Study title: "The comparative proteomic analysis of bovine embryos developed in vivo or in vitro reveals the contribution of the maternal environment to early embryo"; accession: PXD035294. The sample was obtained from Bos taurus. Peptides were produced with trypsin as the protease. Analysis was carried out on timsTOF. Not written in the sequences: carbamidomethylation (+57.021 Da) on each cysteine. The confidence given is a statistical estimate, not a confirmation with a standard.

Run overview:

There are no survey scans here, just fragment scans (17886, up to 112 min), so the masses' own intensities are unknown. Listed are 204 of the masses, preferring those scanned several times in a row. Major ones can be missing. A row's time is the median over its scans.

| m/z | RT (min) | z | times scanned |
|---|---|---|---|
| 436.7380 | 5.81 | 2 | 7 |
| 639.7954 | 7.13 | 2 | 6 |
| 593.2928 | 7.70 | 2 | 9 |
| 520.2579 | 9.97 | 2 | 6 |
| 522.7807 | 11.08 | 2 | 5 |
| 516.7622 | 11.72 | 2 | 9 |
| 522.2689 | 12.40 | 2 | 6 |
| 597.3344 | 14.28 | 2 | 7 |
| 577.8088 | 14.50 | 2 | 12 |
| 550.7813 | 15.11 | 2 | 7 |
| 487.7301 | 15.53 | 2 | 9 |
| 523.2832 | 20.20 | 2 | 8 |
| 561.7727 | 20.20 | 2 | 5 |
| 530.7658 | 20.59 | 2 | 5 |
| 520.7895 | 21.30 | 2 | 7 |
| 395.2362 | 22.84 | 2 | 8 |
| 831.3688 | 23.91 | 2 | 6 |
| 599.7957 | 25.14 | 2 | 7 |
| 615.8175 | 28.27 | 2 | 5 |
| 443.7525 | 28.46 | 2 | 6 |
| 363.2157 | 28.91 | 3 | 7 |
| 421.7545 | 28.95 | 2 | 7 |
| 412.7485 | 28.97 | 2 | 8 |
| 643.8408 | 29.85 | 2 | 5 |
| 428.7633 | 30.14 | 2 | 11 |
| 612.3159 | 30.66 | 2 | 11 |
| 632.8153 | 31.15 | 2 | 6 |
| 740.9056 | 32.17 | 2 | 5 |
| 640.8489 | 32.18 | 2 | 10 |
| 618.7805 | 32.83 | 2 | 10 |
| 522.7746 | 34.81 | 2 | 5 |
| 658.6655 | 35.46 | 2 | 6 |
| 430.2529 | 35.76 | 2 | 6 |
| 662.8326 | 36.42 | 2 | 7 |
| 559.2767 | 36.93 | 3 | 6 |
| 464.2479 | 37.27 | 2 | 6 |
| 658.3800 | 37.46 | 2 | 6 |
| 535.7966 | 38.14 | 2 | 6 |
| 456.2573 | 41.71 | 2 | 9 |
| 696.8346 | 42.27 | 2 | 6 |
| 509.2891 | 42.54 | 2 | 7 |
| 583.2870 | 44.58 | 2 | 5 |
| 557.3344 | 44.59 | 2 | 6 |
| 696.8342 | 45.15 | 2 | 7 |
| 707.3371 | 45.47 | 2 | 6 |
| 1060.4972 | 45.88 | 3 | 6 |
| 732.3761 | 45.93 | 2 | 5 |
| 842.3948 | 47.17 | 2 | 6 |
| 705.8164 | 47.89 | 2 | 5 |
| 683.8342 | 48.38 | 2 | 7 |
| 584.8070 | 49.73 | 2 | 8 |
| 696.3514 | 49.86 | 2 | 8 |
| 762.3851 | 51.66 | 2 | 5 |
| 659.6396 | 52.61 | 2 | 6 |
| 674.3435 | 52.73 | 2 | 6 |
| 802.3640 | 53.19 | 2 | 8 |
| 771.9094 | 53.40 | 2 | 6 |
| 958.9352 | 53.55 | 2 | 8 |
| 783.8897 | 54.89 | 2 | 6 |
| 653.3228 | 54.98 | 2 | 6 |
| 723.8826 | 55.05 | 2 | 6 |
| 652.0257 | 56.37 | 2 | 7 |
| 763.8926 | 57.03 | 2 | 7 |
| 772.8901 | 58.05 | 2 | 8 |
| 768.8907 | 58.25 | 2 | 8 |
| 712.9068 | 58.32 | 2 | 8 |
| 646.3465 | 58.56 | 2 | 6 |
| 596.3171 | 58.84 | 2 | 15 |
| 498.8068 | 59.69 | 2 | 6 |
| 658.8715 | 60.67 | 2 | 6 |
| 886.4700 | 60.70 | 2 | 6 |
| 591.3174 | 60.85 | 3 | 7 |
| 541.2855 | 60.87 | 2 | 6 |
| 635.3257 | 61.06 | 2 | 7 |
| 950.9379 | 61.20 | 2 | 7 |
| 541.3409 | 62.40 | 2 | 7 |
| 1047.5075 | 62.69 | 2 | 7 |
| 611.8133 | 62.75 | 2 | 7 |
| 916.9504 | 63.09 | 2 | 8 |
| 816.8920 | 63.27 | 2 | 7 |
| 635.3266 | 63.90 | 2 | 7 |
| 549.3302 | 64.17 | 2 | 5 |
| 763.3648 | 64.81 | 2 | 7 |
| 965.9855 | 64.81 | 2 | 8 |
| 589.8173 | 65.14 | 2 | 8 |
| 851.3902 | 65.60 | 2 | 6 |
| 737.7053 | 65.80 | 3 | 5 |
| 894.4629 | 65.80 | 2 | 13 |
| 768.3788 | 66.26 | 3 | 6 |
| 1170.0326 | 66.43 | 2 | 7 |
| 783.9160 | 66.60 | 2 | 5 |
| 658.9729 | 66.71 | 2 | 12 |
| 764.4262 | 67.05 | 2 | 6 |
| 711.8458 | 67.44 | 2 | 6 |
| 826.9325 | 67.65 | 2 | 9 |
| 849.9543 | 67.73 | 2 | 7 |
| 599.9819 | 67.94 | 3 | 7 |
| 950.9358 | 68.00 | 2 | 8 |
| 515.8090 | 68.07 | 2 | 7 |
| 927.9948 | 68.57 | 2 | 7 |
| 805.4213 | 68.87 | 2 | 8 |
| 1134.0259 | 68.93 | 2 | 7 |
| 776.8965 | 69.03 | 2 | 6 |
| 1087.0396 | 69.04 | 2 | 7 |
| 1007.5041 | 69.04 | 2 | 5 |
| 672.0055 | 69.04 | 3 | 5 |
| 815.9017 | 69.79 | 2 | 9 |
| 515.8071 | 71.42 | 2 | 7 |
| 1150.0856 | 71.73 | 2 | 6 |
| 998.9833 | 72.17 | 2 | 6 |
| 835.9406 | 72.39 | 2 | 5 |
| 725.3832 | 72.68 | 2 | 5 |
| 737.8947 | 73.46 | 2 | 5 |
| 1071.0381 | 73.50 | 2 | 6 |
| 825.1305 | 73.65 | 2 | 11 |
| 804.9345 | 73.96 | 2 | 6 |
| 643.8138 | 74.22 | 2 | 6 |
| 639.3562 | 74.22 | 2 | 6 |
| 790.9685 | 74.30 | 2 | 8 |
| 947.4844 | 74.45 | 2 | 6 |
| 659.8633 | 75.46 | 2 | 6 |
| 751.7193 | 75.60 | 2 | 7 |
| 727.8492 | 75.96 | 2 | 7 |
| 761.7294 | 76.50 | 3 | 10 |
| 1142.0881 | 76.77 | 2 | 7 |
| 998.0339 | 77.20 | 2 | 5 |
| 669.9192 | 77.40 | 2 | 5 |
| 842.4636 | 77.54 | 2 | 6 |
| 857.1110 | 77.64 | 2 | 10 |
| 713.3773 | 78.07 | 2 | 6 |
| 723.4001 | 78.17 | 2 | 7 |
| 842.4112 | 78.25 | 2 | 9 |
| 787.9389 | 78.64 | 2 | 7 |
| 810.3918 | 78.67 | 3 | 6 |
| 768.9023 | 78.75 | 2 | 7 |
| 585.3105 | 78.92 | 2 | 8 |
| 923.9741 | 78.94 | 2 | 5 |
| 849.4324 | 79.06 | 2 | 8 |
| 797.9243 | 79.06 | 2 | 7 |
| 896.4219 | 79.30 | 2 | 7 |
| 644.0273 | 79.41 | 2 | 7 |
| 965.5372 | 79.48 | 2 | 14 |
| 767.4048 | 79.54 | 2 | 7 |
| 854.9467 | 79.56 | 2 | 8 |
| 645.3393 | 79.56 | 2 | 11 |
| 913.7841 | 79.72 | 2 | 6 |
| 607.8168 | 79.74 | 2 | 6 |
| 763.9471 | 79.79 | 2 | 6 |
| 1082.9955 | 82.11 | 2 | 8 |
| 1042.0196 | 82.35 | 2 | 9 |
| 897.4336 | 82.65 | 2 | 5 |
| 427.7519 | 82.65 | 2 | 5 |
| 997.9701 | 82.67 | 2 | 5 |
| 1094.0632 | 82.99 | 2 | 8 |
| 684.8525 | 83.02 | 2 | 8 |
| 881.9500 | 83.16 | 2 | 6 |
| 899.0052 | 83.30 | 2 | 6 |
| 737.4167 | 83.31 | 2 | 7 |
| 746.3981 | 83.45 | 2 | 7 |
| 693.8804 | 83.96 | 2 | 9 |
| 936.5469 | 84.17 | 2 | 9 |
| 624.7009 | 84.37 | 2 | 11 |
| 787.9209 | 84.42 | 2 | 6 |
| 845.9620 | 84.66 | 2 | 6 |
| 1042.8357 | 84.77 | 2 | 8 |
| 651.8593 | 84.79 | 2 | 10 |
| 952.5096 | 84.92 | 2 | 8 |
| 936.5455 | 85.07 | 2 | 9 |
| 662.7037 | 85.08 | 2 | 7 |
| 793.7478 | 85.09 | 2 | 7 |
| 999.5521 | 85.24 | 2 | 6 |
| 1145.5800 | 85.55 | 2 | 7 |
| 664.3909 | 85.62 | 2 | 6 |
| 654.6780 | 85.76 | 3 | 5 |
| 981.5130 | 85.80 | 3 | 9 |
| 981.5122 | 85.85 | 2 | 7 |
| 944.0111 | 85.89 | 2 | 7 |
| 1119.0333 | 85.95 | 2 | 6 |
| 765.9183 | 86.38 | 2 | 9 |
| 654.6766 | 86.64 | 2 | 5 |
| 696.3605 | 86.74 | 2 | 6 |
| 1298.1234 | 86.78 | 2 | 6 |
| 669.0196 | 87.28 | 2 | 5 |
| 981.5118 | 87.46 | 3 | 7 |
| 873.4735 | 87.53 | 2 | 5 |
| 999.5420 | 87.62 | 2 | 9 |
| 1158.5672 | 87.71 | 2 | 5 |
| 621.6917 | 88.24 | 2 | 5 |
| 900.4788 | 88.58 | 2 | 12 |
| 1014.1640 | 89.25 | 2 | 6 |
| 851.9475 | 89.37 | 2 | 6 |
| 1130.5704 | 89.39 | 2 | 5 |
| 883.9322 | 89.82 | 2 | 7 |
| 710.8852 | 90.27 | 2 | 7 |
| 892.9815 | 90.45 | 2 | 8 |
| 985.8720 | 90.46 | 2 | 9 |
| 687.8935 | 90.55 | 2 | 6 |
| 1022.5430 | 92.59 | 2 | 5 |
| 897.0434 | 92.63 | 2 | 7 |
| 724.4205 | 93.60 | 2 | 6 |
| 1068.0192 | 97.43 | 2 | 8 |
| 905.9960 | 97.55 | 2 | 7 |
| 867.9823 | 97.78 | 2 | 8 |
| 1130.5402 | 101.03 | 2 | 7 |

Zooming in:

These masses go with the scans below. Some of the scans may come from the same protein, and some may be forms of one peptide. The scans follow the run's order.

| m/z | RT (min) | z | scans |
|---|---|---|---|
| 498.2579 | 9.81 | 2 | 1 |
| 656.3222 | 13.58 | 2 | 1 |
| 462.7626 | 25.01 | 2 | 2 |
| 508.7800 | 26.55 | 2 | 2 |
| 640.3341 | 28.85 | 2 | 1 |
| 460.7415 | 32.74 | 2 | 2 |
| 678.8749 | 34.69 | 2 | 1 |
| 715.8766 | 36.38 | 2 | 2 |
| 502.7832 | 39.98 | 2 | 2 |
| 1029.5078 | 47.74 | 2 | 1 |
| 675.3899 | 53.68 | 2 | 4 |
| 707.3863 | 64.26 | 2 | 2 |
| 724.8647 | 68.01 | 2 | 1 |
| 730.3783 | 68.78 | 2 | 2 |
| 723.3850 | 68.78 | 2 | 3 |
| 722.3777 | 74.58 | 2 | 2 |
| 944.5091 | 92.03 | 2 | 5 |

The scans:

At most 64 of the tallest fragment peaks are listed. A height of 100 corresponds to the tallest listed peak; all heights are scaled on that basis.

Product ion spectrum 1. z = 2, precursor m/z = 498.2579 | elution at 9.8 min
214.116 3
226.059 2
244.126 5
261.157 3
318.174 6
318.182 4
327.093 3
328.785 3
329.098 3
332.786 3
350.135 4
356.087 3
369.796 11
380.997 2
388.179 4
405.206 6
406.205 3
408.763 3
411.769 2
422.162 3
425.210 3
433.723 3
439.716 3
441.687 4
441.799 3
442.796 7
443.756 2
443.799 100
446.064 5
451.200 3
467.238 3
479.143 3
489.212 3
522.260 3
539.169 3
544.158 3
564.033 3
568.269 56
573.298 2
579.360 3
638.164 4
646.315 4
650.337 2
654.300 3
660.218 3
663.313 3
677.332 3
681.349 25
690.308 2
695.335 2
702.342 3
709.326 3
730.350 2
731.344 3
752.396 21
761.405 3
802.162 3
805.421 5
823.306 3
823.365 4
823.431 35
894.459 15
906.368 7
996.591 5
Assignments:
- y2, 261.157
- y3, 318.174
- y4, 405.206
- y5, 568.269
- y6, 681.349
- y7, 752.396
- y8, 823.431
- y9, 894.459
- b3, 244.126
- y4-NH3, 388.179
- y8-H2O, 805.421
- b6-H2O, 573.298
- int. AAA, 214.116
- int. YSGN, 422.162
Proposed sequence: TAAAIYSGNK, 99%
Source protein: UDP-glucose ceramide glucosyltransferase-like 1 (UGGT2, A0AAA9RVW3)

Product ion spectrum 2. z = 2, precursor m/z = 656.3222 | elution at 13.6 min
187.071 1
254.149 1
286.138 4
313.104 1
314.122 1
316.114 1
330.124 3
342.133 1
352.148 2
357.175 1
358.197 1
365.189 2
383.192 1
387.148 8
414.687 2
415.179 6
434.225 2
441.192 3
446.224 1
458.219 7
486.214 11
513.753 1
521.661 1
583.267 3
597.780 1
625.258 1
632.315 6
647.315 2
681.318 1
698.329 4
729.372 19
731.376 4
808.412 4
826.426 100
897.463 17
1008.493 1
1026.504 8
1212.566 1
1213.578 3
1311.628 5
Assignments:
- y4, 434.225
- y6, 632.315
- y7, 729.372
- y7^2+, 365.189
- y8, 826.426
- y9, 897.463
- y10, 1026.504
- y10^2+, 513.753
- y12, 1212.566
- b3, 286.138
- b4, 415.179
- b5, 486.214
- b6, 583.267
- y8-H2O, 808.412
- y10-H2O, 1008.493
- y12-H2O^2+, 597.780
- a5, 458.219
- p-H2O^2+, 647.315
- p, 1311.628
- int. GE, 187.071
- int. GEE, 316.114
- int. PTGT, 357.175
- int. GEEA, 387.148
Proposed sequence: VGEEAPPPTGTEK, 99%
Source protein: Next to BRCA1 gene 1 protein (NBR1, A6QQS9)

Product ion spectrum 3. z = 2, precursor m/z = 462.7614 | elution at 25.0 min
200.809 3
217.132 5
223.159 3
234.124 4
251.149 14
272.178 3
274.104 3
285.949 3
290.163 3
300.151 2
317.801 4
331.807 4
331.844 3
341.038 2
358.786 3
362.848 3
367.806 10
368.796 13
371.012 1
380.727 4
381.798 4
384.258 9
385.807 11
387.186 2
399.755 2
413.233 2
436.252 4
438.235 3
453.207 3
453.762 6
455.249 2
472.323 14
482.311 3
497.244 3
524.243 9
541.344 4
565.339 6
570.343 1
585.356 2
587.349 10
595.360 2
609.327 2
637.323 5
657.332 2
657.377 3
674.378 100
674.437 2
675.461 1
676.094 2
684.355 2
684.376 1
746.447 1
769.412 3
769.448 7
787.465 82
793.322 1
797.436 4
Assignments:
- y4, 472.323
- y5, 587.349
- y6, 674.378
- y7, 787.465
- b2, 251.149
- b4, 453.207
- b5, 524.243
- b6, 637.323
- y3-NH3, 384.258
- y7-H2O, 769.448
- p-H2O^2+, 453.762
- int. SDA, 274.104
- int. LSDA, 387.186
Proposed sequence: HLSDALLR, 99%
Source protein: NLR family pyrin domain containing 13 (NLRP13, G3MYV6)

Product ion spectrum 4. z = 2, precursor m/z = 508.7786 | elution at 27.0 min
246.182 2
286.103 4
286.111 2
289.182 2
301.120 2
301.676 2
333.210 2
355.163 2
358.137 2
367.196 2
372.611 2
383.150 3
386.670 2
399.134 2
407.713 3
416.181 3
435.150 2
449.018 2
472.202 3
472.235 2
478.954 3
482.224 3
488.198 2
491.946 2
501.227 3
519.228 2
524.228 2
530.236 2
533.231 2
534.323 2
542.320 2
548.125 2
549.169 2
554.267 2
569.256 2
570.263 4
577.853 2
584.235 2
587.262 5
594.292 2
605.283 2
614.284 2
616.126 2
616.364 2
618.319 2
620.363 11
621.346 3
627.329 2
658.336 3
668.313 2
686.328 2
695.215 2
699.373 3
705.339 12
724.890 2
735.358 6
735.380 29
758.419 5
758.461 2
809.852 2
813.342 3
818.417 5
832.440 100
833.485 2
Assignments:
- y2, 246.182
- y3, 333.210
- y6, 620.363
- y7, 735.380
- y8, 832.440
- y6-H2O^2+, 301.676
- y8-H2O^2+, 407.713
- int. PDSTVS, 587.262
Proposed sequence: ALPDSTVSVK, 90%
Source protein: Next to BRCA1 gene 1 protein (NBR1, A6QQS9)

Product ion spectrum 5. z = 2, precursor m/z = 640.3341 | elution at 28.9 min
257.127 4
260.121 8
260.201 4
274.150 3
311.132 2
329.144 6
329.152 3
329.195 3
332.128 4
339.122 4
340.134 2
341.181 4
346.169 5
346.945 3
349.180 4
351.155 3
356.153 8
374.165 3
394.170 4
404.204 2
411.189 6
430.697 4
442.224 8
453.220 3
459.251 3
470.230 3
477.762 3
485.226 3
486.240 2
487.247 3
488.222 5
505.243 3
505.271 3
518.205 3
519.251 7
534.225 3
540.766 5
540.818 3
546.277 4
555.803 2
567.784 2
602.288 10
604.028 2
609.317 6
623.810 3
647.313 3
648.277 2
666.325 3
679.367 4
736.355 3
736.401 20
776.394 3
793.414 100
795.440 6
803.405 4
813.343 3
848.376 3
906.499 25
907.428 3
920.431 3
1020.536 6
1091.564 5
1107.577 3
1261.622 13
Assignments:
- y2, 260.201
- y6, 679.367
- y7, 736.401
- y8, 793.414
- y9, 906.499
- y10, 1020.536
- y11, 1107.577
- b3, 260.121
- b4, 374.165
- b5, 487.247
- y8-NH3, 776.394
- b4-H2O, 356.153
- b5-NH3, 470.230
- a4, 346.169
- a5, 459.251
Proposed sequence: TASNIGGYNAAIK, 99%
Source protein: RAB3 GTPase activating non-catalytic protein subunit 2 (RAB3GAP2, A0AAA9T768)

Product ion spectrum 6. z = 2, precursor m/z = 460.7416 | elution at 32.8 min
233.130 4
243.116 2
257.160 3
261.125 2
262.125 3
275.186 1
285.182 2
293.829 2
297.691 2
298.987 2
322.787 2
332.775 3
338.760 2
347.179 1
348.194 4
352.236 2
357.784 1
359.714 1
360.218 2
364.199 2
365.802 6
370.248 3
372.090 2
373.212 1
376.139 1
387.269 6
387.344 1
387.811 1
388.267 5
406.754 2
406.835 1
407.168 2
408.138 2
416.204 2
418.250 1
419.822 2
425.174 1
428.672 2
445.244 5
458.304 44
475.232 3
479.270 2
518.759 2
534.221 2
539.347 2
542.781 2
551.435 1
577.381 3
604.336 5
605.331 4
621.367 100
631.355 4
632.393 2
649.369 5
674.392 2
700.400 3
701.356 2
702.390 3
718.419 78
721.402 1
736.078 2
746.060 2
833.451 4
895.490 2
Assignments:
- y3, 387.269
- y4, 458.304
- y5, 621.367
- y6, 718.419
- y6^2+, 359.714
- y7, 833.451
- b5, 534.221
- y2-NH3, 257.160
- y3-NH3, 370.248
- y5-NH3, 604.336
- int. PYAL, 445.244
Proposed sequence: SDPYALVR, 99%
Source protein: Extended synaptotagmin-1 (ESYT1, A0JN43)

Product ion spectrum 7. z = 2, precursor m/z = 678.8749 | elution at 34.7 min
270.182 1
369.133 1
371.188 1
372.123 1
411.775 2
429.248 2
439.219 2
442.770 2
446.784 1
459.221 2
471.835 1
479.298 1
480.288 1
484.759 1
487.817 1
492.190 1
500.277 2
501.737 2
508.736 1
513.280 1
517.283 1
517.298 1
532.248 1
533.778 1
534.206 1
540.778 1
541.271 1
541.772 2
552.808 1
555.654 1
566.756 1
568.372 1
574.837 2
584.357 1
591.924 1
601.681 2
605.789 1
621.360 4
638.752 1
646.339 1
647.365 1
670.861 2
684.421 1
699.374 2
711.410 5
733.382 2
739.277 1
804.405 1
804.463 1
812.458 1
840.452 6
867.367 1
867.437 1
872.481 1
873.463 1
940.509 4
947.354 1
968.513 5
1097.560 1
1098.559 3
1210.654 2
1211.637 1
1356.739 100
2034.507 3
Assignments:
- y4, 517.298
- y5, 646.339
- y7, 873.463
- y10^2+, 621.360
- b6, 711.410
- b7, 840.452
- b8, 968.513
- b8^2+, 484.759
- b9, 1097.560
- a7, 812.458
- p, 1356.739
Proposed sequence: DVLRVQEQELK, 99%
Source protein: MICOS complex subunit MIC60 (IMMT, F1MXX0)

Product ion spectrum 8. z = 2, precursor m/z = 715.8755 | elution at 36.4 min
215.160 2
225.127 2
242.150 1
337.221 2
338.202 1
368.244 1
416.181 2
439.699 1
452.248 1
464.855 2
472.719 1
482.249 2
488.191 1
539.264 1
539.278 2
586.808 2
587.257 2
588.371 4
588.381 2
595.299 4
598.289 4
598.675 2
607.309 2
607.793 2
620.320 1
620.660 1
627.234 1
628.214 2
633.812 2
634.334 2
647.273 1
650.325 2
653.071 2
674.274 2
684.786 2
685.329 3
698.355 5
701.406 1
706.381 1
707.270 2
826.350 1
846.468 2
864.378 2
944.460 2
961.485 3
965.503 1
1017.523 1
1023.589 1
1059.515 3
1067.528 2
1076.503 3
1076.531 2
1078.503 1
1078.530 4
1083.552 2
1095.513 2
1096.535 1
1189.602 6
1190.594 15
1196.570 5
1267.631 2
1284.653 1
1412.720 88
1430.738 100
Assignments:
- y5, 588.381
- y7, 846.468
- y8, 961.485
- y9, 1076.531
- y10, 1189.602
- y10^2+, 595.299
- b2, 242.150
- b10^2+, 607.309
- b11, 1284.653
- y8-NH3, 944.460
- y9-NH3, 1059.515
- b2-NH3, 225.127
- b3-H2O, 337.221
- b3-NH3, 338.202
- b4-H2O, 452.248
- b7-NH3, 826.350
- b9-NH3, 1095.513
- b10-NH3, 1196.570
- b11-NH3, 1267.631
- b11-H2O^2+, 633.812
Proposed sequence: QLLDDEERLTAK, 90%
Source protein: Extended synaptotagmin-1 (ESYT1, A0JN43)

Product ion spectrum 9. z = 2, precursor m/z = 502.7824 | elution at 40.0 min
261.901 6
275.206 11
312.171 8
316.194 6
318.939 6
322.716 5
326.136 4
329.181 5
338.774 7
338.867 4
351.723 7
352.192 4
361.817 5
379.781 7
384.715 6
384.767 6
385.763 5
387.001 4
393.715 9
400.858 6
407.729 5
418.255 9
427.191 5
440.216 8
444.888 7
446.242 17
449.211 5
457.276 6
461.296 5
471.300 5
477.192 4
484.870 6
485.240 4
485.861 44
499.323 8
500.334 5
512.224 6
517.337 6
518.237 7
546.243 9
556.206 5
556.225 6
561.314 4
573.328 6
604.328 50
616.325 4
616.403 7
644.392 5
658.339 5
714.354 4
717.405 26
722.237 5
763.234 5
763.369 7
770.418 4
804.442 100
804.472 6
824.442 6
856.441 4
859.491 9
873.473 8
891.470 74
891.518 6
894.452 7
Assignments:
- y2, 275.206
- y5, 604.328
- y6, 717.405
- y7, 804.442
- y8, 891.470
- y8^2+, 446.242
- y4-H2O, 457.276
- y7-H2O^2+, 393.715
- y8-H2O, 873.473
- int. EAK, 329.181
Proposed sequence: LSSLEEAKK, 99%
Source protein: Clusterin (CLU, P17697)

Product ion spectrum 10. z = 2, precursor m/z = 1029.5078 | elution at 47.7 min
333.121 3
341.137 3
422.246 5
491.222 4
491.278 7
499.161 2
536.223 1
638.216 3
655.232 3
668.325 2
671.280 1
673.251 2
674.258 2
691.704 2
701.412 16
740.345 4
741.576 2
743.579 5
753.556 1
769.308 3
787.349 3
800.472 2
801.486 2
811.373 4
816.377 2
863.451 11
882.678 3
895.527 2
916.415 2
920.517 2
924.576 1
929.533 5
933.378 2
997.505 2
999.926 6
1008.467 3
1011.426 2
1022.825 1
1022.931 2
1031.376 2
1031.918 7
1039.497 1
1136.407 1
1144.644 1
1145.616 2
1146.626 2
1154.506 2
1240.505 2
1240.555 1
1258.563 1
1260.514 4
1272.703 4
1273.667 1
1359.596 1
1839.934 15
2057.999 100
Assignments:
- y5, 491.278
- y7, 701.412
- y8, 800.472
- y9, 929.533
- y11, 1144.644
- y12, 1272.703
- y16^2+, 863.451
- y17, 1839.934
- b3, 333.121
- b6, 673.251
- b7-NH3, 769.308
- b9-NH3, 1011.426
- b11-H2O, 1240.505
- p-CH4SO^2+, 997.505
- p, 2057.999
Proposed sequence: AM[Oxidation]NPQDLQNTEVPIATTAK, 99%
Source protein: RAB3 GTPase activating non-catalytic protein subunit 2 (RAB3GAP2, A0AAA9T768)

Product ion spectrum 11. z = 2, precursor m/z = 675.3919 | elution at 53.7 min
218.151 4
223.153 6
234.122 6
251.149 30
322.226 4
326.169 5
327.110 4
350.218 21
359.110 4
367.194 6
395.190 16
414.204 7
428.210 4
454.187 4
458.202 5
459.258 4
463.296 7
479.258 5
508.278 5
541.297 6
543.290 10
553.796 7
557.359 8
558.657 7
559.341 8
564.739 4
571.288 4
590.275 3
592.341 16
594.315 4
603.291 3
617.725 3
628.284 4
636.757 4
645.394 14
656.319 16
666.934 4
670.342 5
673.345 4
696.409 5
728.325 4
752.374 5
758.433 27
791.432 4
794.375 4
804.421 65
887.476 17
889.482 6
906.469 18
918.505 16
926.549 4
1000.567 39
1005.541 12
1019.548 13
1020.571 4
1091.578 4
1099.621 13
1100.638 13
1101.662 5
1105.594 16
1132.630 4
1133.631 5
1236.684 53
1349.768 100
Assignments:
- y2, 218.151
- y5, 559.341
- y7, 758.433
- y8, 887.476
- y9, 1000.567
- y10, 1099.621
- y11, 1236.684
- b2, 251.149
- b3, 350.218
- b4, 463.296
- b5, 592.341
- b7, 791.432
- b8, 906.469
- b9, 1019.548
- b10, 1132.630
- a2, 223.153
- a3, 322.226
- p, 1349.768
- int. AQDL, 428.210
- int. HVLE, 479.258
- b10 isotope, 1133.631
Proposed sequence: LHVLEAQDLIAK, 99%
Source protein: Extended synaptotagmin-1 (ESYT1, A0JN43)

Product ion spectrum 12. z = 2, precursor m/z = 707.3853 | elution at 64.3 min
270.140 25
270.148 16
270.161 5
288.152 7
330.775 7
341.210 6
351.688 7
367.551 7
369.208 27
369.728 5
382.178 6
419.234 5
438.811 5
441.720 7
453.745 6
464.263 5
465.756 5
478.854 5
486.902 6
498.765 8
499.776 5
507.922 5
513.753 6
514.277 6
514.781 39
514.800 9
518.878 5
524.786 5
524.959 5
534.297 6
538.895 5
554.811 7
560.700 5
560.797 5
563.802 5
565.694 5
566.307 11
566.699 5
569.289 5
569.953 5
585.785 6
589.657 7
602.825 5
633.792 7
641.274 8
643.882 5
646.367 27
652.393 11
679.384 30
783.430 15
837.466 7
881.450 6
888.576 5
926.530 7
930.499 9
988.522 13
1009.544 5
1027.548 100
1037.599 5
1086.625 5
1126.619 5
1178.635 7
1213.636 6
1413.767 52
Assignments:
- y6, 646.367
- y7, 783.430
- y8, 930.499
- y8^2+, 465.756
- y9, 1027.548
- y9^2+, 514.277
- y10, 1126.619
- y11, 1213.636
- b3, 288.152
- y9-H2O, 1009.544
- y10-H2O^2+, 554.811
- b3-H2O, 270.140
- b4-H2O, 369.208
- p, 1413.767
- int. PFHLA, 566.307
- int. PFHLAL, 679.384
Proposed sequence: TVSVPFHLALSDK, 99%
Source protein: RAB3 GTPase activating non-catalytic protein subunit 2 (RAB3GAP2, A0AAA9T768)

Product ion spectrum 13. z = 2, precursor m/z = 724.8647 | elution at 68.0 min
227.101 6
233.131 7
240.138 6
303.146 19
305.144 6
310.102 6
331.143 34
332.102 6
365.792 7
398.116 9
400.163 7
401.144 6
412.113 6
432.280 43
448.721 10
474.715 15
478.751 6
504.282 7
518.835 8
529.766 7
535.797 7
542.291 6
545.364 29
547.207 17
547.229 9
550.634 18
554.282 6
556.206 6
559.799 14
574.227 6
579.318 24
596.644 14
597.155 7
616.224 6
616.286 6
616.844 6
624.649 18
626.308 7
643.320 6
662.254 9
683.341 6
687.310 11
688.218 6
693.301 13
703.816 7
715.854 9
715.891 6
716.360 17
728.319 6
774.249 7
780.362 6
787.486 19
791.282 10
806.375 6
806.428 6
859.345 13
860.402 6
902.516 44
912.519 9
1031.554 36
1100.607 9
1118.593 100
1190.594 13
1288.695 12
Assignments:
- y4, 432.280
- y5, 545.364
- y7, 787.486
- y8, 902.516
- y9, 1031.554
- y10, 1118.593
- y10^2+, 559.799
- y12, 1288.695
- b3, 331.143
- b5, 547.207
- b7, 791.282
- b4-H2O, 400.163
- a3, 303.146
- p-H2O^2+, 715.854
- p-NH3^2+, 716.360
Proposed sequence: CGISEDELITAIK, 99%
Source protein: Reticulon (RTN1, E1BP30)

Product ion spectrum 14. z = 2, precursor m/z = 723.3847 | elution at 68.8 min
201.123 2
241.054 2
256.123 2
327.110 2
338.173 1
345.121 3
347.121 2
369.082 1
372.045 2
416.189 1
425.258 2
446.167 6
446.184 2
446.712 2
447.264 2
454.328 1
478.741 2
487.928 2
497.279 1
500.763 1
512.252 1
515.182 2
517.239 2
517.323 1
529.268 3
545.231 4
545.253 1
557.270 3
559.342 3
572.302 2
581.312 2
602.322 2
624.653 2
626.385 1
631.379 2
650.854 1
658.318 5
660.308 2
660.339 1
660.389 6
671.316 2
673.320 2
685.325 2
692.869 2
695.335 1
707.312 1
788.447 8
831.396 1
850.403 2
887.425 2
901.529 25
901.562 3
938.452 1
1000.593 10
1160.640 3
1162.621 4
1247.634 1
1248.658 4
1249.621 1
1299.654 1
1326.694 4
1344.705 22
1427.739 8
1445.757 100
Assignments:
- y5, 559.342
- y6, 660.389
- y7, 788.447
- y8, 901.529
- y9, 1000.593
- y12, 1344.705
- b4, 446.167
- b5, 545.231
- b6, 658.318
- b8, 887.425
- b12, 1299.654
- y10-NH3^2+, 572.302
- y12-H2O, 1326.694
- a5, 517.239
- p, 1445.757
- int. PSC-H2O, 327.110
- int. PSC, 345.121
- int. PSCVL, 557.270
- int. PSCVLQ, 685.325
Proposed sequence: TPSCVLQTLGLEK, 99%
Source protein: NLR family pyrin domain containing 13 (NLRP13, G3MYV6)

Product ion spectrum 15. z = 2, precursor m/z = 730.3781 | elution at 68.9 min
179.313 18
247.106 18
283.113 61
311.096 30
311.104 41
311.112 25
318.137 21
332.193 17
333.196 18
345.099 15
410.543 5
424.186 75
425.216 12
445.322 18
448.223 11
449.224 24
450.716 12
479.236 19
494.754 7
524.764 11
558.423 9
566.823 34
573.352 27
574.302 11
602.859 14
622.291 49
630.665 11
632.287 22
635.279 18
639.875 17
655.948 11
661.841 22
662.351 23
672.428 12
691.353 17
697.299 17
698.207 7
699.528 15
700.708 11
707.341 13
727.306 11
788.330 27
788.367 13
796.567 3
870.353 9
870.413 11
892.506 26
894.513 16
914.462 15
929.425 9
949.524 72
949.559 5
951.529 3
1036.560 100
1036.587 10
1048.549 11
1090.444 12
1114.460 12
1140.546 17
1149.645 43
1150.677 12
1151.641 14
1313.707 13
Assignments:
- y5, 573.352
- y6, 672.428
- y8, 892.506
- y9, 949.524
- y10, 1036.560
- y11, 1149.645
- b2, 311.104
- b3, 424.186
- b7, 788.330
- b2-CH4SO, 247.106
- a2, 283.113
Proposed sequence: M[Oxidation]YLSGYGVELAIK, 99%
Source protein: UDP-glucose ceramide glucosyltransferase-like 1 (UGGT2, A0AAA9RVW3)

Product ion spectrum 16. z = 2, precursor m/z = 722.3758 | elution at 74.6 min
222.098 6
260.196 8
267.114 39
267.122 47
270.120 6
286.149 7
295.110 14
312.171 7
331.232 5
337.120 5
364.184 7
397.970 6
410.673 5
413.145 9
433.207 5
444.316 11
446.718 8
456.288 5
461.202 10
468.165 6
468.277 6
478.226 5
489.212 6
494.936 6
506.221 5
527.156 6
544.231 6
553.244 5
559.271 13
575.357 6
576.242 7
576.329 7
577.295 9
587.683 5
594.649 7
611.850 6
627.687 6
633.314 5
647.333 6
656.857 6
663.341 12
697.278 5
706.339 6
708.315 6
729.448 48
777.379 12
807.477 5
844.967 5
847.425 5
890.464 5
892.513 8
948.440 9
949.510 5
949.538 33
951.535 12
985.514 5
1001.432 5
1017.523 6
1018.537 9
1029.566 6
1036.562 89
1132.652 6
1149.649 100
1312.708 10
Compared with scan 15, this peptide measures about 16.00 Da lighter. Recurring here: that scan's y8, y9, y10 and y11.
Assignments:
- y2, 260.196
- y3, 331.232
- y4, 444.316
- y7, 729.448
- y8, 892.513
- y9, 949.538
- y10, 1036.562
- y11, 1149.649
- y12, 1312.708
- y12^2+, 656.857
- b2, 295.110
- a2, 267.114
- int. YLS, 364.184
Proposed sequence: MYLSGYGVELAIK, 99%
Source protein: UDP-glucose ceramide glucosyltransferase-like 1 (UGGT2, A0AAA9RVW3)

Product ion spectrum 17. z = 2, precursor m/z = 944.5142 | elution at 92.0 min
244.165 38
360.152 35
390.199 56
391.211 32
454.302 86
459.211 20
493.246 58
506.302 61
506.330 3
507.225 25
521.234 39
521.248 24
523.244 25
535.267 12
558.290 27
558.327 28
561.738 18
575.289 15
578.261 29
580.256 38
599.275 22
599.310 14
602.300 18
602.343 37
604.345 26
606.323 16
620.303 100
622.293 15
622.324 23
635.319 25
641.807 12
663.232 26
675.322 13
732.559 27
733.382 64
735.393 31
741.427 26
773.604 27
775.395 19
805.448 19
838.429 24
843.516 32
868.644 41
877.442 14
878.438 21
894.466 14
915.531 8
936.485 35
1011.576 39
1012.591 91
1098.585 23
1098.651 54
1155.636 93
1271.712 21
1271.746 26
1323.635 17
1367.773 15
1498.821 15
Assignments:
- y2, 244.165
- y4, 454.302
- y9, 1011.576
- y9^2+, 506.302
- y11, 1155.636
- y13, 1367.773
- y14, 1498.821
- b3, 390.199
- b4, 521.248
- b5, 620.303
- b6, 733.382
- b8, 877.442
- y15-H2O^2+, 805.448
- b5-H2O, 602.300
- a4, 493.246
- int. FEMV, 507.225
- int. PPYTV, 558.290
Proposed sequence: LFEMVLGSPPYTVPLPK, 90%
Source protein: MICOS complex subunit MIC60 (IMMT, F1MXX0)

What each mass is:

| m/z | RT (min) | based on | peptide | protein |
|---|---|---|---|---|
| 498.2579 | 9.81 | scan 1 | TAAAIYSGNK | UGGT2 |
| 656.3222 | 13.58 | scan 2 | VGEEAPPPTGTEK | NBR1 |
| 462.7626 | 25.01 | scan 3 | HLSDALLR | NLRP13 |
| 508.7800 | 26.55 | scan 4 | ALPDSTVSVK | NBR1 |
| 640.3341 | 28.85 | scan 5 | TASNIGGYNAAIK | RAB3GAP2 |
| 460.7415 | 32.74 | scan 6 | SDPYALVR | ESYT1 |
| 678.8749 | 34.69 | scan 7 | DVLRVQEQELK | IMMT |
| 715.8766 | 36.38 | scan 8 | QLLDDEERLTAK | ESYT1 |
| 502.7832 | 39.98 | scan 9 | LSSLEEAKK | CLU |
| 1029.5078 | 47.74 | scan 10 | AM[Oxidation]NPQDLQNTEVPIATTAK | RAB3GAP2 |
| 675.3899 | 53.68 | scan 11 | LHVLEAQDLIAK | ESYT1 |
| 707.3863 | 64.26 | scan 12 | TVSVPFHLALSDK | RAB3GAP2 |
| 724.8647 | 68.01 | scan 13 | CGISEDELITAIK | RTN1 |
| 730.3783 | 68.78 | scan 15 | M[Oxidation]YLSGYGVELAIK | UGGT2 |
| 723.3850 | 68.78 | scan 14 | TPSCVLQTLGLEK | NLRP13 |
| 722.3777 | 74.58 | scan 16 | MYLSGYGVELAIK | UGGT2 |
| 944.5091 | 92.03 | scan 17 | LFEMVLGSPPYTVPLPK | IMMT |

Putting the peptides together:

- Scans 1, 15 and 16: 2 peptides of UDP-glucose ceramide glucosyltransferase-like 1 (UGGT2, A0AAA9RVW3). These scans cover residues 225-237 and 815-824 of its 1517 residues.
- Scans 2 and 4: 2 peptides of Next to BRCA1 gene 1 protein (NBR1, A6QQS9). These scans cover residues 88-100 and 617-626 of its 986 residues.
- Scans 3 and 14: 2 peptides of NLR family pyrin domain containing 13 (NLRP13, G3MYV6). These scans cover residues 891-898 and 983-995 of its 1089 residues.
- Scans 5, 10 and 12: 3 peptides of RAB3 GTPase activating non-catalytic protein subunit 2 (RAB3GAP2, A0AAA9T768). These scans cover residues 286-298, 537-549 and 1344-1362 of its 1396 residues.
- Scans 6, 8 and 11: 3 peptides of Extended synaptotagmin-1 (ESYT1, A0JN43). These scans cover residues 111-122, 360-367 and 654-665 of its 1106 residues.
- Scans 7 and 17: 2 peptides of MICOS complex subunit MIC60 (IMMT, F1MXX0). These scans cover residues 85-101 and 480-490 of its 749 residues.